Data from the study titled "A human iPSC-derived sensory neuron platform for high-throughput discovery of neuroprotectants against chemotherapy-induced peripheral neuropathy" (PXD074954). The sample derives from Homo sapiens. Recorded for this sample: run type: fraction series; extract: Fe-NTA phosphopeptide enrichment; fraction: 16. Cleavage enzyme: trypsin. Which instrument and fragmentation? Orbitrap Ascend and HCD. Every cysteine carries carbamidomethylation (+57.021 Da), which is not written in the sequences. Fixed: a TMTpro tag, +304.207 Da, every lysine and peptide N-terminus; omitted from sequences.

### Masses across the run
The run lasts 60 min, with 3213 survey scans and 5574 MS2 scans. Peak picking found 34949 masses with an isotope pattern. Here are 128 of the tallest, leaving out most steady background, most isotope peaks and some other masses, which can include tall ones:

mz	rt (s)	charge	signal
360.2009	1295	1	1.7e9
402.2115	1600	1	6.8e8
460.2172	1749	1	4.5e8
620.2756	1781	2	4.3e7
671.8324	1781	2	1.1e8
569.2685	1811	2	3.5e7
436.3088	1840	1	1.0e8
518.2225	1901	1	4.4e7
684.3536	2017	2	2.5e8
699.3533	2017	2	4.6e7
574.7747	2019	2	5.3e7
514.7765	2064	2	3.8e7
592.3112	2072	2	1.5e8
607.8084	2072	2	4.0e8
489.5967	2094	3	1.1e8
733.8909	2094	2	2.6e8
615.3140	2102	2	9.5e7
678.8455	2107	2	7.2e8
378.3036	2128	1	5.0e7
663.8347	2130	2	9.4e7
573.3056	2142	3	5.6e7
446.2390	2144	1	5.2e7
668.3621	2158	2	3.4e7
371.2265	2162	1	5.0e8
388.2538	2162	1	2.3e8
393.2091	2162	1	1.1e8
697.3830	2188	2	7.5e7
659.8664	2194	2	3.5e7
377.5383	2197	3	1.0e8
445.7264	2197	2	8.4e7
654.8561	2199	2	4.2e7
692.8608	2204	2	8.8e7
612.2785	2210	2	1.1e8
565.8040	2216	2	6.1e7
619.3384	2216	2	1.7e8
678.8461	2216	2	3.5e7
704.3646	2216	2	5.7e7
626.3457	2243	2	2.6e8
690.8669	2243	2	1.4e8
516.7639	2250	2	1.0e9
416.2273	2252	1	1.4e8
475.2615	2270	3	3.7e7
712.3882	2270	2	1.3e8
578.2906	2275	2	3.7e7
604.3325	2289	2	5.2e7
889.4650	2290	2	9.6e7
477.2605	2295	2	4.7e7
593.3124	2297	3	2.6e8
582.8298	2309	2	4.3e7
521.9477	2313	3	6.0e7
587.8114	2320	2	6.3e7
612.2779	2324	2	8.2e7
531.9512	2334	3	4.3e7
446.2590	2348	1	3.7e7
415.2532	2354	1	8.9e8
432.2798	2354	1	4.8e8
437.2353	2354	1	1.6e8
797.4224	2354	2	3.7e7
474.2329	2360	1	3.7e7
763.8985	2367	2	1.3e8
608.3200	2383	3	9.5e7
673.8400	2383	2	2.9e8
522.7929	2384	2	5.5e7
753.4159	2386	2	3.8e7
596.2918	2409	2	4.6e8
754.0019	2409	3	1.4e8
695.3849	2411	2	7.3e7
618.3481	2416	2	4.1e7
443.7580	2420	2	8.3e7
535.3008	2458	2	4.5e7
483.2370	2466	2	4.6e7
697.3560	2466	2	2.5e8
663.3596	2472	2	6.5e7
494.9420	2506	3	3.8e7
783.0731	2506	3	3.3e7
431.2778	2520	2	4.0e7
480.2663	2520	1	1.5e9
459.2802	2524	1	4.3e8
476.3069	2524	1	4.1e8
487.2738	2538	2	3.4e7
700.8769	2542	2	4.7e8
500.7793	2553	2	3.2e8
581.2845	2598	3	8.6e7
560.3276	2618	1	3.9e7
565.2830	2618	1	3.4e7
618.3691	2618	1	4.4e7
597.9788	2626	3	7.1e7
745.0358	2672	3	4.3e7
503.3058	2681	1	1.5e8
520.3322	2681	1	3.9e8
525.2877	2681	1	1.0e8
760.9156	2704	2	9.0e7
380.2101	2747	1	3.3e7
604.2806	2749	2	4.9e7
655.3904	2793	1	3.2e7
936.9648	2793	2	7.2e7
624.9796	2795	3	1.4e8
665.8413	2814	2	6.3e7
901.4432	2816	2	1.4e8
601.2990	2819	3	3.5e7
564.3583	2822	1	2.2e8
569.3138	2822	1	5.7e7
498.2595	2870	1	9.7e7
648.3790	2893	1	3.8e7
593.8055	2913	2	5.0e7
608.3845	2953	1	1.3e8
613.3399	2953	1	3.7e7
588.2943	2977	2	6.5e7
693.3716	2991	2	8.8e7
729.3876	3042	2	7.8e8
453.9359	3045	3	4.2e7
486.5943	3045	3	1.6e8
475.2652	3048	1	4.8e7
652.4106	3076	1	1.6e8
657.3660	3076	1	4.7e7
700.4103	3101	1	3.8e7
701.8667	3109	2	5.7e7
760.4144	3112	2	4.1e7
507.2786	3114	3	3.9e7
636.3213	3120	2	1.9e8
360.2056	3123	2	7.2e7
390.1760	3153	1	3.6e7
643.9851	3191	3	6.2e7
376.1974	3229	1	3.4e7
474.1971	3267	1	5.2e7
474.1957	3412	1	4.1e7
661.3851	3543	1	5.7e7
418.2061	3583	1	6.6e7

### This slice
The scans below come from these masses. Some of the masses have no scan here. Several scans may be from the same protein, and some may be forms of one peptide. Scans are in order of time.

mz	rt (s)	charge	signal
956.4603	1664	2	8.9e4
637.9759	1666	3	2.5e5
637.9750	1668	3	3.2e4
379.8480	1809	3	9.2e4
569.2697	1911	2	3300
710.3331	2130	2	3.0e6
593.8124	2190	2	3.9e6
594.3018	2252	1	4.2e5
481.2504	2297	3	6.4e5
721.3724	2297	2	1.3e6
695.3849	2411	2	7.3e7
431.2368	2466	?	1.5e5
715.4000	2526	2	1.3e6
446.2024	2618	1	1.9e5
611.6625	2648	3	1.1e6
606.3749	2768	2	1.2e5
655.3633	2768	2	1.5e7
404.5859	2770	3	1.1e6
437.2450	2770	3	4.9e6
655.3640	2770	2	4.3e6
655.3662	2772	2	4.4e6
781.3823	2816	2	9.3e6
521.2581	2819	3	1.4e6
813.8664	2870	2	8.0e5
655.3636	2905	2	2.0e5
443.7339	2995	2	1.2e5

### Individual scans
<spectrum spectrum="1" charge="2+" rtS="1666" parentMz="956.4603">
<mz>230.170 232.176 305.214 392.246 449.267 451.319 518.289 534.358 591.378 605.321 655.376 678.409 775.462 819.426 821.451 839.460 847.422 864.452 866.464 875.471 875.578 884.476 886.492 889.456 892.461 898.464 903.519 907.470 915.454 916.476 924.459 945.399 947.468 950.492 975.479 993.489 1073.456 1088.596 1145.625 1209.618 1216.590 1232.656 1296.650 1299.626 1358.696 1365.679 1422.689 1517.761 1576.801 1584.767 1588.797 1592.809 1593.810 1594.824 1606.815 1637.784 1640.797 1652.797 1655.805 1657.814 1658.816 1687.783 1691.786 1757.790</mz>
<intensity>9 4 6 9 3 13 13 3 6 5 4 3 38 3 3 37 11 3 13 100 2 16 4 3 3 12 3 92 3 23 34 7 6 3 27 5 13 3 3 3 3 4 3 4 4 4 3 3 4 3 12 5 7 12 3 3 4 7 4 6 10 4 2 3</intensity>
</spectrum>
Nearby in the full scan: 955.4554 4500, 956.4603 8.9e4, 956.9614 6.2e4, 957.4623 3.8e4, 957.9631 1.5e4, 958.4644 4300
Assignment: SGS[Phospho]SGGQQPSGM[Oxidation]K
Confidence: secure, 98%
From: MICOS complex subunit MIC25 (CHCHD6, Q9BRQ6)
Peak identities: 305.214 = intact tag | 392.246 = b(1)+ | 449.267 = b(2)+ | 451.319 = y(1)+ | 518.289 = b(3)-H3PO4+ | 534.358 = y(2)-CH4SO+ | 591.378 = y(3)-CH4SO+ | 655.376 = y(3)+ | 678.409 = y(4)-CH4SO+ | 775.462 = y(5)-CH4SO+ | 821.451 = y(5)-H2O+ | 839.460 = y(5)+ | 847.422 = b(7)-H3PO4+ | 903.519 = y(6)-CH4SO+ | 907.470 = parent-H3PO4++ | 924.459 = parent-CH4SO++ | 945.399 = b(7)+ | 950.492 = y(6)-NH3+ | 975.479 = b(8)-H3PO4+ | 1073.456 = b(8)+ | 1088.596 = y(8)-CH4SO+ | 1145.625 = y(9)-CH4SO+ | 1209.618 = y(9)+ | 1216.590 = b(11)-H3PO4+ | 1232.656 = y(10)-CH4SO+ | 1296.650 = y(10)+ | 1365.679 = y(11)-H3PO4+ | 1422.689 = y(12)-H3PO4+

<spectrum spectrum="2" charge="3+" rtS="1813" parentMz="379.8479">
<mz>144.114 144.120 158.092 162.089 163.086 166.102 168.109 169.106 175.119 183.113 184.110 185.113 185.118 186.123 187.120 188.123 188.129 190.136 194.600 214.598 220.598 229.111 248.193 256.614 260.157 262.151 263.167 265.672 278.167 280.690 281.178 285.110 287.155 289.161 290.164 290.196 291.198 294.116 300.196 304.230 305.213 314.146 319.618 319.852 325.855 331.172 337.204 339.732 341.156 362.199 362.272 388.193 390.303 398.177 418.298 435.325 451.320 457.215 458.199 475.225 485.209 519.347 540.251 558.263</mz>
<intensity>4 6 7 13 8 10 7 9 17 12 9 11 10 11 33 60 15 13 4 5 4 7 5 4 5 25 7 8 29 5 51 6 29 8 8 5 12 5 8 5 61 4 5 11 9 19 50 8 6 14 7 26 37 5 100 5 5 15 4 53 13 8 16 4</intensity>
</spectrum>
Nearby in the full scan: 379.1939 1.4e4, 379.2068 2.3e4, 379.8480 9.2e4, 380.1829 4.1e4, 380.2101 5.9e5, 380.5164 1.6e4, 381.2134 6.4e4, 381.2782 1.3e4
Assignment: LM[Oxidation]SGS[Phospho]SR
Confidence: favoured, 80%
Other candidates: LM[Oxidation]SGSS[Phospho]R - outside chance, 15%
Same sequence; the site is what is uncertain.
From: FERM domain-containing protein 5 (FRMD5, Q7Z6J6)
Peak identities under the best match: 158.092 = y(1)-NH3+ | 175.119 = y(1)+ | 194.600 = y(4)-H3PO4++ | 262.151 = y(2)+ | 305.213 = intact tag | 331.172 = y(3)-H3PO4+ | 388.193 = y(4)-H3PO4+ | 390.303 = a(1)+ | 418.298 = b(1)+ | 475.225 = y(5)-H3PO4+

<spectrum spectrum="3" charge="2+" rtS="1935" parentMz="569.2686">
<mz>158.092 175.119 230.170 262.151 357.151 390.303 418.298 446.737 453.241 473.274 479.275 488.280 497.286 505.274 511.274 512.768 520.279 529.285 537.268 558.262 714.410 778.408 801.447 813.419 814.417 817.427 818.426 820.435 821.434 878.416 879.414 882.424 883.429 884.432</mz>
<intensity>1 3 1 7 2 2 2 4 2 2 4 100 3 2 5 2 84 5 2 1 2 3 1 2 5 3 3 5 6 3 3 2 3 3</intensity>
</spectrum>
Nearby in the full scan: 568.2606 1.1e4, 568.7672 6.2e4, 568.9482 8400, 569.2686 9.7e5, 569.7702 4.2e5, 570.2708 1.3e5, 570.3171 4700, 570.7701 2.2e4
Assignment: LM[Oxidation]SGS[Phospho]SR
Confidence: uncertain, 50%
Other candidates: LM[Oxidation]S[Phospho]GSSR - uncertain, 45%
Same sequence; the site is what is uncertain.
From: FERM domain-containing protein 5 (FRMD5, Q7Z6J6)
Peak identities under the best match: 158.092 = y(1)-NH3+ | 175.119 = y(1)+ | 262.151 = y(2)+ | 390.303 = a(1)+ | 418.298 = b(1)+ | 520.279 = parent-H3PO4++ | 537.268 = parent-CH4SO++ | 778.408 = b(5)-H3PO4+

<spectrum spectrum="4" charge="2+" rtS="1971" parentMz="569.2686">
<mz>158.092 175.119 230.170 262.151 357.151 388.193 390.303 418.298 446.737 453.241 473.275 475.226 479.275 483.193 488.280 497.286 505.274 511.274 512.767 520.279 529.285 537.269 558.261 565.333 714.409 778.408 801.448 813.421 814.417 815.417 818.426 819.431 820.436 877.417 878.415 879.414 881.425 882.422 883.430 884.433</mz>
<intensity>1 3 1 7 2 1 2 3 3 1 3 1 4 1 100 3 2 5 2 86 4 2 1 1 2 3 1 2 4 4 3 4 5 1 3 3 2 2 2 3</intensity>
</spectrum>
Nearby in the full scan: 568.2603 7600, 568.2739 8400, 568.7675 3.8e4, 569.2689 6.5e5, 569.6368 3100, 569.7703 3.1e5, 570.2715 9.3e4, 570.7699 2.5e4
Assignment: LM[Oxidation]SGS[Phospho]SR
Confidence: favoured, 75%
Other candidates: LM[Oxidation]S[Phospho]GSSR - outside chance, 20%
Same sequence; the site is what is uncertain.
From: FERM domain-containing protein 5 (FRMD5, Q7Z6J6)
Peak identities under the best match: 158.092 = y(1)-NH3+ | 175.119 = y(1)+ | 262.151 = y(2)+ | 388.193 = y(4)-H3PO4+ | 390.303 = a(1)+ | 418.298 = b(1)+ | 475.226 = y(5)-H3PO4+ | 520.279 = parent-H3PO4++ | 537.269 = parent-CH4SO++ | 565.333 = b(2)+ | 778.408 = b(5)-H3PO4+

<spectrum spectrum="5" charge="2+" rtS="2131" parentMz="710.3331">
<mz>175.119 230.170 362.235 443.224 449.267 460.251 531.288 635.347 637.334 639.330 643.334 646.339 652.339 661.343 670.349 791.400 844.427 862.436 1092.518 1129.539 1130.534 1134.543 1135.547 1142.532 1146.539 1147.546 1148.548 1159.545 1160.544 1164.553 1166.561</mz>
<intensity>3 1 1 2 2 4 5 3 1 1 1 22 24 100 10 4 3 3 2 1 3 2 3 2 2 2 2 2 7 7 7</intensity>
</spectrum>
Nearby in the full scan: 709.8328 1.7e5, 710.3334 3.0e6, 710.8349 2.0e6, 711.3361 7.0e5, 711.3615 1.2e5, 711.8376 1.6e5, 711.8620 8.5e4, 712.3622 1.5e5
Assignment: GSWSS[Phospho]APTSR
Confidence: uncertain, 60%
Other candidates: GSWS[Phospho]SAPTSR - uncertain, 40%
Same sequence; the site is what is uncertain.
From: Pleckstrin homology domain-containing family G member 2 (PLEKHG2, Q9H7P9)
Peak identities under the best match: 175.119 = y(1)+ | 362.235 = b(1)+ | 443.224 = y(4)-NH3+ | 449.267 = b(2)+ | 460.251 = y(4)+ | 531.288 = y(5)+ | 635.347 = b(3)+ | 661.343 = parent-H3PO4++ | 791.400 = b(5)-H3PO4+ | 862.436 = b(6)-H3PO4+

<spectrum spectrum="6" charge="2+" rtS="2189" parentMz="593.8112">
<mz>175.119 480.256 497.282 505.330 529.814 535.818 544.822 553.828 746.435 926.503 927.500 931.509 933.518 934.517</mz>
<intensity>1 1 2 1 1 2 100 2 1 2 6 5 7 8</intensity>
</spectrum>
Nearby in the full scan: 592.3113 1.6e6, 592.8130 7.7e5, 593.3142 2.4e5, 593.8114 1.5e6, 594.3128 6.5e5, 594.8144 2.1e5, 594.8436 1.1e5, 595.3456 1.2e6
Assignment: SLSPGVS[Phospho]R
Confidence: probable, 90%
Other candidates: SLS[Phospho]PGVSR - outside chance, 10%
Same sequence; the site is what is uncertain.
From: Apoptotic chromatin condensation inducer in the nucleus (ACIN1, Q9UKV3)
Peak identities under the best match: 175.119 = y(1)+ | 497.282 = y(5)-H3PO4+ | 505.330 = b(2)+ | 544.822 = parent-H3PO4++ | 746.435 = b(5)+

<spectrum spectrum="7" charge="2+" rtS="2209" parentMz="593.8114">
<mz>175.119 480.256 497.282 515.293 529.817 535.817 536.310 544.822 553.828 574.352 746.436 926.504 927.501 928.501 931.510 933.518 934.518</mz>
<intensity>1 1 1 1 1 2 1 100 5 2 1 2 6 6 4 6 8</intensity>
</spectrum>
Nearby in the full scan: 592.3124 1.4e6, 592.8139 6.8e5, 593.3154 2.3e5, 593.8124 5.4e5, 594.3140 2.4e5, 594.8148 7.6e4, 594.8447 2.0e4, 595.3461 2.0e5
Assignment: SLS[Phospho]PGVSR
Confidence: uncertain, 60%
Other candidates: S[Phospho]LSPGVSR - outside chance, 15%; SLSPGVS[Phospho]R - outside chance, 10%
Same sequence; the site is what is uncertain.
From: Apoptotic chromatin condensation inducer in the nucleus (ACIN1, Q9UKV3)
Peak identities under the best match: 175.119 = y(1)+ | 497.282 = y(5)-H2O+ | 515.293 = y(5)+ | 544.822 = parent-H3PO4++ | 574.352 = b(3)-H3PO4+

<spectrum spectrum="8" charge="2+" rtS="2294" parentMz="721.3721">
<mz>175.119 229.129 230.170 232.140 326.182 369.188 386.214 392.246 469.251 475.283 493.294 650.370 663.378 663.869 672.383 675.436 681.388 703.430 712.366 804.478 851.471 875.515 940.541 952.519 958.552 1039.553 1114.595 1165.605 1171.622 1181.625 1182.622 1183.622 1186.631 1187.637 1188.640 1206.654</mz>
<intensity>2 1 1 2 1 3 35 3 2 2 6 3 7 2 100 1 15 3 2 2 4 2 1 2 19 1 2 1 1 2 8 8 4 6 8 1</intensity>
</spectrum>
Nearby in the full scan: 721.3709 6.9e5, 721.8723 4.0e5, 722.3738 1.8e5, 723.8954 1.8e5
Assignment: STPLTAT[Phospho]PGGR
Confidence: secure, 99%
From: Vesicle transport through interaction with t-SNAREs homolog 1B (VTI1B, Q9UEU0)
Peak identities: 175.119 = y(1)+ | 232.140 = y(2)+ | 369.188 = y(4)-NH3+ | 386.214 = y(4)+ | 392.246 = b(1)+ | 469.251 = y(5)-H3PO4+ | 475.283 = b(2)-H2O+ | 493.294 = b(2)+ | 672.383 = parent-H3PO4++ | 675.436 = a(4)+ | 703.430 = b(4)+ | 712.366 = parent-H2O++ | 804.478 = b(5)+ | 851.471 = y(9)-H3PO4+ | 875.515 = b(6)+ | 952.519 = y(10)-H3PO4+ | 958.552 = b(7)-H3PO4+

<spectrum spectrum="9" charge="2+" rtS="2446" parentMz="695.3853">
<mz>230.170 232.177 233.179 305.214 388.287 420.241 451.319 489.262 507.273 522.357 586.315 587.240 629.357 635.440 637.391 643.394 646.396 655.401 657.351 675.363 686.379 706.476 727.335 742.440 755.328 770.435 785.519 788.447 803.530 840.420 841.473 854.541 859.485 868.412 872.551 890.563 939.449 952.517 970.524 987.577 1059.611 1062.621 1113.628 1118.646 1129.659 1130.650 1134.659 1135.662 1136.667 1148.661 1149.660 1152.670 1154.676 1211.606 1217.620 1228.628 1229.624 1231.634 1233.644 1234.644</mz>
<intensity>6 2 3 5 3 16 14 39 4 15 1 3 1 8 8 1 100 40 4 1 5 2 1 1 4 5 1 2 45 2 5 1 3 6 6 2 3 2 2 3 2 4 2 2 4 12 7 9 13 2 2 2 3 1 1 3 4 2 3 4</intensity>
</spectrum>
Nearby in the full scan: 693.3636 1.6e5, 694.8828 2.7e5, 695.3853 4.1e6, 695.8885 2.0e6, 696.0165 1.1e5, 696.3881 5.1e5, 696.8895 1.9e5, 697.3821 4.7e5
Assignment: DS[Phospho]PALAK
Confidence: secure, 99%
From: Stromal interaction molecule 1 (STIM1, Q13586)
Peak identities: 305.214 = intact tag | 420.241 = b(1)+ | 451.319 = y(1)+ | 489.262 = b(2)-H3PO4+ | 522.357 = y(2)+ | 586.315 = b(3)-H3PO4+ | 587.240 = b(2)+ | 635.440 = y(3)+ | 646.396 = parent-H3PO4++ | 657.351 = b(4)-H3PO4+ | 686.379 = parent-H2O++ | 706.476 = y(4)+ | 727.335 = a(4)+ | 755.328 = b(4)+ | 770.435 = b(5)-H3PO4+ | 803.530 = y(5)+ | 840.420 = a(5)+ | 841.473 = b(6)-H3PO4+ | 868.412 = b(5)+ | 872.551 = y(6)-H3PO4+ | 939.449 = b(6)+ | 952.517 = y(6)-H2O+ | 970.524 = y(6)+

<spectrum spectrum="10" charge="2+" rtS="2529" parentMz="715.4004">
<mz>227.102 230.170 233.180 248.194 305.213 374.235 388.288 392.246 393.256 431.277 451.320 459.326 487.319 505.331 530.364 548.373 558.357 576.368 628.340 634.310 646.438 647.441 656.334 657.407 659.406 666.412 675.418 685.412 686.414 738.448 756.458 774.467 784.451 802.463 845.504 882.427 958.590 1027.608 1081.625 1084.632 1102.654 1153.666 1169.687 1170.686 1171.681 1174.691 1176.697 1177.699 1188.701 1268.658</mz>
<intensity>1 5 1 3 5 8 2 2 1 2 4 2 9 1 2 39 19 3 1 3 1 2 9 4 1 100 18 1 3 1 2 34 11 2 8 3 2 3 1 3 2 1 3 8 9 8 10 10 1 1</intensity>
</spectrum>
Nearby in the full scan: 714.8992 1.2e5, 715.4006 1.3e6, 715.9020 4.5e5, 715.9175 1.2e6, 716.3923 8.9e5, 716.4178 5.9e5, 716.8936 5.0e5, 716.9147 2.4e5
Assignment: S[Phospho]LAPEPK
Confidence: secure, 99%
From: FH1/FH2 domain-containing protein 1 (FHOD1, Q9Y613)
Peak identities: 227.102 = internal PE | 305.213 = intact tag | 451.320 = y(1)+ | 487.319 = b(2)-H3PO4+ | 530.364 = y(2)-H2O+ | 548.373 = y(2)+ | 558.357 = b(3)-H3PO4+ | 628.340 = a(3)+ | 656.334 = b(3)+ | 659.406 = y(3)-H2O+ | 666.412 = parent-H3PO4++ | 756.458 = y(4)-H2O+ | 774.467 = y(4)+ | 784.451 = b(5)-H3PO4+ | 845.504 = y(5)+ | 882.427 = b(5)+ | 958.590 = y(6)+

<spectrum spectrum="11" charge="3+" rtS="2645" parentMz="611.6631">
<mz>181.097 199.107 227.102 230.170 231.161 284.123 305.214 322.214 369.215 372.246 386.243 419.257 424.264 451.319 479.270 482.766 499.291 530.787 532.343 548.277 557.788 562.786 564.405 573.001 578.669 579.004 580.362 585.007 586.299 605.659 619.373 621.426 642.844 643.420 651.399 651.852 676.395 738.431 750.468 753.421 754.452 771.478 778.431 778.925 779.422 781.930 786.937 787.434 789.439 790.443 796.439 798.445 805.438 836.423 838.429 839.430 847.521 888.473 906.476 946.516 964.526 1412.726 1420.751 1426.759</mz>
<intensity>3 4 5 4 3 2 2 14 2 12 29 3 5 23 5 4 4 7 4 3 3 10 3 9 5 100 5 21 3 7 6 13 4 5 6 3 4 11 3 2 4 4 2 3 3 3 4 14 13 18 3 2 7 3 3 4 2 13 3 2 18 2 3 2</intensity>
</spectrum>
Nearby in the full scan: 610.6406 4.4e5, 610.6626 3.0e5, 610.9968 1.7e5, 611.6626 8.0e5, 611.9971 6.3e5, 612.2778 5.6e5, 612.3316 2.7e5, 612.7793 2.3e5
Assignment: RLS[Phospho]QPESAEK
Confidence: probable, 95%
From: Apoptotic chromatin condensation inducer in the nucleus (ACIN1, Q9UKV3)
Peak identities: 199.107 = internal PE-CO | 227.102 = internal PE | 231.161 = b(1)++ | 305.214 = intact tag | 322.214 = b(3)-H3PO4++ | 386.243 = b(4)-H3PO4++ | 451.319 = y(1)+ | 482.766 = y(6)++ | 499.291 = b(6)-H3PO4++ | 548.277 = b(6)++ | 579.004 = parent-H3PO4+++ | 580.362 = y(2)+ | 605.659 = parent-H2O+++ | 642.844 = b(9)-H3PO4++ | 643.420 = b(3)-H3PO4+ | 651.399 = y(3)+ | 738.431 = y(4)+ | 771.478 = b(4)-H3PO4+ | 946.516 = y(6)-H2O+ | 964.526 = y(6)+

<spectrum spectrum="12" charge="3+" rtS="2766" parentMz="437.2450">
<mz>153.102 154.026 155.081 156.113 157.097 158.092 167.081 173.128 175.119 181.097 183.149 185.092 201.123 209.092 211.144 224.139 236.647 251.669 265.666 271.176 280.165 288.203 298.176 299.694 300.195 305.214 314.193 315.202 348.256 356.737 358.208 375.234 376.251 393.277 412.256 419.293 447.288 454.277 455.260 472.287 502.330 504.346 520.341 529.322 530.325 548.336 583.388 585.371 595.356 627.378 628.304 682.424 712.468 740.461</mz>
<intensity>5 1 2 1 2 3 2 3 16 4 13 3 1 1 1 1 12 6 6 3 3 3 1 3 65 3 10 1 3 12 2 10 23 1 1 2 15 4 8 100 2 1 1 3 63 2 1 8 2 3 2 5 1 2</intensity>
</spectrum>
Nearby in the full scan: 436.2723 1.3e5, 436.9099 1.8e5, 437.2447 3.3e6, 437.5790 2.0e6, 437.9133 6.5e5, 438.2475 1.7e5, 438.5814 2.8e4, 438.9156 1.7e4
Assignment: AAT[Phospho]PLPSLR
Confidence: secure, 99%
From: TSC22 domain family protein 4 (TSC22D4, Q9Y3Q8)
Peak identities: 157.097 = internal PS-CO | 158.092 = y(1)-NH3+ | 167.081 = internal PS-H2O | 173.128 = internal SL-CO | 175.119 = y(1)+ | 183.149 = internal PL-CO | 185.092 = internal PS | 201.123 = internal SL | 211.144 = internal PL | 236.647 = y(4)++ | 271.176 = y(2)-NH3+ | 280.165 = internal LPS-H2O | 288.203 = y(2)+ | 298.176 = internal LPS | 305.214 = intact tag | 348.256 = a(1)+ | 358.208 = y(3)-NH3+ | 375.234 = y(3)+ | 376.251 = b(1)+ | 419.293 = a(2)+ | 447.288 = b(2)+ | 454.277 = y(4)-H2O+ | 455.260 = y(4)-NH3+ | 472.287 = y(4)+ | 530.325 = b(3)-H3PO4+ | 585.371 = y(5)+ | 627.378 = b(4)-H3PO4+ | 628.304 = b(3)+ | 682.424 = y(6)+ | 740.461 = b(5)-H3PO4+

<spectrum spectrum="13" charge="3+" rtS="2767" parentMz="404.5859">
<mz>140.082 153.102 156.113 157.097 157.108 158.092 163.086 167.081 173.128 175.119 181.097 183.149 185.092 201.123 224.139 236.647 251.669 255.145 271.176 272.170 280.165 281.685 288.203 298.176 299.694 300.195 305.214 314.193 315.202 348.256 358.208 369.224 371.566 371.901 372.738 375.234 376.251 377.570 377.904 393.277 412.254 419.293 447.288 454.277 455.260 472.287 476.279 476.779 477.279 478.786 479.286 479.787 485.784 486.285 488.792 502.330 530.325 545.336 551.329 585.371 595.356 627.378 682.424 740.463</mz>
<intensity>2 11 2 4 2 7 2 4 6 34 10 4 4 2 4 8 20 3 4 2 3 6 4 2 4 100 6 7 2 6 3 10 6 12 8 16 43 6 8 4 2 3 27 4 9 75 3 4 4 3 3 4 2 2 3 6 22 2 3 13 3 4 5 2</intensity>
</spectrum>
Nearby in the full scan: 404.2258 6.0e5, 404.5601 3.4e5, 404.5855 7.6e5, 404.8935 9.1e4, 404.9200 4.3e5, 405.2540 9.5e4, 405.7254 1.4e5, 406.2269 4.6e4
Compared with scan 12, the neutral mass is about 97.98 Da lighter. Shared peaks include that scan's b(2)+, y(1)+, y(2)+, y(3)+, y(4)+, y(4)++, y(5)+ and y(6)+. Shifted by that mass: scan 12's b(3)+ to 530.325.
Assignment: AAT[Dehydrated]PLPSLR
Confidence: probable, 90%
From: TSC22 domain family protein 4 (TSC22D4, Q9Y3Q8)
Peak identities: 153.102 = internal T[Dehydrated]P-CO | 157.097 = internal PS-CO | 157.108 = y(1)-H2O+ | 158.092 = y(1)-NH3+ | 163.086 = internal T[Dehydrated]P-H2O | 167.081 = internal PS-H2O | 173.128 = internal SL-CO | 175.119 = y(1)+ | 181.097 = internal T[Dehydrated]P | 185.092 = internal PS | 201.123 = internal SL | 236.647 = y(4)++ | 271.176 = y(2)-NH3+ | 280.165 = internal LPS-H2O | 288.203 = y(2)+ | 298.176 = internal LPS | 305.214 = intact tag | 348.256 = a(1)+ | 358.208 = y(3)-NH3+ | 375.234 = y(3)+ | 376.251 = b(1)+ | 419.293 = a(2)+ | 447.288 = b(2)+ | 454.277 = y(4)-H2O+ | 455.260 = y(4)-NH3+ | 472.287 = y(4)+ | 502.330 = a(3)+ | 530.325 = b(3)+ | 585.371 = y(5)+ | 627.378 = b(4)+ | 682.424 = y(6)+ | 740.463 = b(5)+

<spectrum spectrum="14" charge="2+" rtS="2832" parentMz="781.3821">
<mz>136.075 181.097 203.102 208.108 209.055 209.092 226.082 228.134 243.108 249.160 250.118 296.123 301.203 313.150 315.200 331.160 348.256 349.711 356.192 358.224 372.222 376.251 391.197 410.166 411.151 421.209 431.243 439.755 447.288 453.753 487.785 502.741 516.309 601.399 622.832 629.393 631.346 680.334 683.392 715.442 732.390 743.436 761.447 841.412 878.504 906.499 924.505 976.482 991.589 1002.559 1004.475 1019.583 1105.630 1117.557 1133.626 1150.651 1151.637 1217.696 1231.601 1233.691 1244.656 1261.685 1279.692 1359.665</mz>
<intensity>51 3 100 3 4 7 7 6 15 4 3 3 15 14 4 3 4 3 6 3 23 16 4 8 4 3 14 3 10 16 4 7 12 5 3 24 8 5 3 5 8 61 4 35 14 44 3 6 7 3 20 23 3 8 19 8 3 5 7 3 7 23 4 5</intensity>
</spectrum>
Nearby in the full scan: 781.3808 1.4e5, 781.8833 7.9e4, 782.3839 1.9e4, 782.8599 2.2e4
Assignment: AAS[Phospho]LNYLNQPS
Confidence: secure, 99%
From: Kinesin light chain 4 (KLC4, Q9NSK0)
Peak identities: 136.075 = Y immonium | 203.102 = y(2)+ | 228.134 = internal LN | 243.108 = internal NQ | 313.150 = y(3)-H2O+ | 331.160 = y(3)+ | 348.256 = a(1)+ | 356.192 = internal LNQ | 376.251 = b(1)+ | 391.197 = internal LNY | 447.288 = b(2)+ | 516.309 = b(3)-H3PO4+ | 629.393 = b(4)-H3PO4+ | 732.390 = parent-H3PO4++ | 743.436 = b(5)-H3PO4+ | 841.412 = b(5)+ | 906.499 = b(6)-H3PO4+ | 976.482 = a(6)+ | 1004.475 = b(6)+ | 1019.583 = b(7)-H3PO4+ | 1117.557 = b(7)+ | 1133.626 = b(8)-H3PO4+ | 1231.601 = b(8)+ | 1261.685 = b(9)-H3PO4+ | 1359.665 = b(9)+

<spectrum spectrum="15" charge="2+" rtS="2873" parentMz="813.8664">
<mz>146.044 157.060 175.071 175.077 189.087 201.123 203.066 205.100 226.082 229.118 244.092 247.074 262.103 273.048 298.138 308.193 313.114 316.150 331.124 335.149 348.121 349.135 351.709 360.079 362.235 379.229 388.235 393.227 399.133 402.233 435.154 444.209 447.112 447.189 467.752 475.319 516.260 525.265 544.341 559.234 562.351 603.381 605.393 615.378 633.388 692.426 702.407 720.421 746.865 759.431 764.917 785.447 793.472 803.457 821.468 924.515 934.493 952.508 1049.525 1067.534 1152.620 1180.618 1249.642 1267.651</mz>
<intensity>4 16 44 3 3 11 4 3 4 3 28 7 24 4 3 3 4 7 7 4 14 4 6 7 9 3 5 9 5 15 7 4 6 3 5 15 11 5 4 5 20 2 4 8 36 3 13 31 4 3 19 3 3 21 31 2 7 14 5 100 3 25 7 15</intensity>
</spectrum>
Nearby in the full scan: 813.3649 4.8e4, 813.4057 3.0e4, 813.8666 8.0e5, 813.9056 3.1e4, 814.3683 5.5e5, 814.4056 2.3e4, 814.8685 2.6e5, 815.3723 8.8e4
Assignment: GLSASTMDLSSSS[Phospho]
Confidence: favoured, 70%
Other candidates: GLSASTMDLSSS[Phospho]S - outside chance, 30%
Same sequence; the site is what is uncertain.
From: Kinesin light chain 4 (KLC4, Q9NSK0)
Peak identities under the best match: 175.071 = y(2)-H3PO4+ | 189.087 = internal ST | 201.123 = internal LS | 229.118 = internal DL | 247.074 = internal MD | 262.103 = y(3)-H3PO4+ | 273.048 = y(2)+ | 298.138 = internal DLS-H2O | 316.150 = internal DLS | 348.121 = internal TMD | 349.135 = y(4)-H3PO4+ | 360.079 = y(3)+ | 362.235 = b(1)+ | 435.154 = internal STMD | 447.112 = y(4)+ | 447.189 = internal MDLS | 475.319 = b(2)+ | 544.341 = b(3)-H2O+ | 562.351 = b(3)+ | 605.393 = a(4)+ | 615.378 = b(4)-H2O+ | 633.388 = b(4)+ | 692.426 = a(5)+ | 702.407 = b(5)-H2O+ | 720.421 = b(5)+ | 793.472 = a(6)+ | 803.457 = b(6)-H2O+ | 821.468 = b(6)+ | 924.515 = a(7)+ | 934.493 = b(7)-H2O+ | 952.508 = b(7)+ | 1049.525 = b(8)-H2O+ | 1067.534 = b(8)+ | 1152.620 = a(9)+ | 1180.618 = b(9)+ | 1249.642 = b(10)-H2O+ | 1267.651 = b(10)+

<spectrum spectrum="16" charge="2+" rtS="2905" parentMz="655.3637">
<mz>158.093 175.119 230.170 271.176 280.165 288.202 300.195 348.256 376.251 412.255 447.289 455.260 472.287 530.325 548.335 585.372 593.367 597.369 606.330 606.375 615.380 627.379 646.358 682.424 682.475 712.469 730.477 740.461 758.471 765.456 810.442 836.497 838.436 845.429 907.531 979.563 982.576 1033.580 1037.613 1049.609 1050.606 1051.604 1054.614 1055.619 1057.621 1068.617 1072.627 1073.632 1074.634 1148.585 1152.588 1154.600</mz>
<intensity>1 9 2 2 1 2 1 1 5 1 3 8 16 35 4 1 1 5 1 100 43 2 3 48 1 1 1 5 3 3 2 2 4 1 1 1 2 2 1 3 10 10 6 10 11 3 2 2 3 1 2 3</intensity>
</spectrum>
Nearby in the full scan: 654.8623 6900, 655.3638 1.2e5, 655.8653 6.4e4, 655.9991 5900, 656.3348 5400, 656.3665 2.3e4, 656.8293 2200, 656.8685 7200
The same neutral mass as scan 12, in a different charge state, but 2 min later. Recurring here: scan 12's b(1)+, b(2)+, y(1)+, y(2)+, y(4)+, y(5)+ and y(6)+.
Assignment: AAT[Phospho]PLPSLR
Confidence: secure, 99%
From: TSC22 domain family protein 4 (TSC22D4, Q9Y3Q8)
Peak identities: 158.093 = y(1)-NH3+ | 175.119 = y(1)+ | 271.176 = y(2)-NH3+ | 288.202 = y(2)+ | 348.256 = a(1)+ | 376.251 = b(1)+ | 447.289 = b(2)+ | 455.260 = y(4)-NH3+ | 472.287 = y(4)+ | 530.325 = b(3)-H3PO4+ | 585.372 = y(5)+ | 606.375 = parent-H3PO4++ | 627.379 = b(4)-H3PO4+ | 646.358 = parent-H2O++ | 682.424 = y(6)+ | 740.461 = b(5)-H3PO4+ | 765.456 = y(7)-H3PO4+ | 810.442 = a(5)+ | 836.497 = y(8)-H3PO4+ | 838.436 = b(5)+ | 845.429 = y(7)-H2O+

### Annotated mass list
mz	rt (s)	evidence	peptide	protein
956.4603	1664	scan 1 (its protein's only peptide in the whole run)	SGS[Phospho]SGGQQPSGM[Oxidation]K	CHCHD6 (rests on one peptide)
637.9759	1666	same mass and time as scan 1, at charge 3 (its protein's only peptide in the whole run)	SGS[Phospho]SGGQQPSGM[Oxidation]K	CHCHD6 (rests on one peptide)
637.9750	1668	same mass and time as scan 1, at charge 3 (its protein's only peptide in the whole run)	SGS[Phospho]SGGQQPSGM[Oxidation]K	CHCHD6 (rests on one peptide)
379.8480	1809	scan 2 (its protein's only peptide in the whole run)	LM[Oxidation]SGS[Phospho]SR (site uncertain)	FRMD5 (rests on one peptide)
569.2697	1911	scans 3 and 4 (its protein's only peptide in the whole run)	LM[Oxidation]SGS[Phospho]SR (site uncertain)	FRMD5 (rests on one peptide)
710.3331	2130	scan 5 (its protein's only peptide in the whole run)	GSWSS[Phospho]APTSR (site uncertain)	PLEKHG2 (rests on one peptide)
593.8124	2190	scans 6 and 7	SLSPGVS[Phospho]R (site uncertain)	ACIN1
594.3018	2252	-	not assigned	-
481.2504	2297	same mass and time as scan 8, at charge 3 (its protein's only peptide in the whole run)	STPLTAT[Phospho]PGGR	VTI1B (rests on one peptide)
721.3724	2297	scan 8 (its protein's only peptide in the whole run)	STPLTAT[Phospho]PGGR	VTI1B (rests on one peptide)
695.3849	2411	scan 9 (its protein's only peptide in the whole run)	DS[Phospho]PALAK	STIM1 (rests on one peptide)
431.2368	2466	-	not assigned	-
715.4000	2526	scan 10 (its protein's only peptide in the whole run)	S[Phospho]LAPEPK	FHOD1 (rests on one peptide)
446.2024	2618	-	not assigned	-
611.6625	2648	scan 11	RLS[Phospho]QPESAEK	ACIN1
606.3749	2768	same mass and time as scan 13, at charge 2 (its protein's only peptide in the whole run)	AAT[Dehydrated]PLPSLR	TSC22D4 (rests on one peptide)
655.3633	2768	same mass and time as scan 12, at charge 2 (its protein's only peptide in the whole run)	AAT[Phospho]PLPSLR	TSC22D4 (rests on one peptide)
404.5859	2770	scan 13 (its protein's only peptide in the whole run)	AAT[Dehydrated]PLPSLR	TSC22D4 (rests on one peptide)
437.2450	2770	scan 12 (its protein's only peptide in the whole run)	AAT[Phospho]PLPSLR	TSC22D4 (rests on one peptide)
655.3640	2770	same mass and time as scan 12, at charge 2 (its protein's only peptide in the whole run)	AAT[Phospho]PLPSLR	TSC22D4 (rests on one peptide)
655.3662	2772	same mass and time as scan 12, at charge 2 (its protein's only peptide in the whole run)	AAT[Phospho]PLPSLR	TSC22D4 (rests on one peptide)
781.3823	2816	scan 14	AAS[Phospho]LNYLNQPS	KLC4
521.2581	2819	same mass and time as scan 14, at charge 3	AAS[Phospho]LNYLNQPS	KLC4
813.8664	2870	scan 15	GLSASTMDLSSSS[Phospho] (site uncertain)	KLC4
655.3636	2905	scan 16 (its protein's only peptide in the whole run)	AAT[Phospho]PLPSLR	TSC22D4 (rests on one peptide)
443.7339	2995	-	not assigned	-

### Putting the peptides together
- Scans 6, 7 and 11: 2 peptides of Apoptotic chromatin condensation inducer in the nucleus (ACIN1, Q9UKV3). These scans cover residues 655-662 and 708-717 of its 1341 residues.
- Scans 14 and 15: 2 peptides of Kinesin light chain 4 (KLC4, Q9NSK0). These scans cover residues 588-598 and 607-619 of its 619 residues.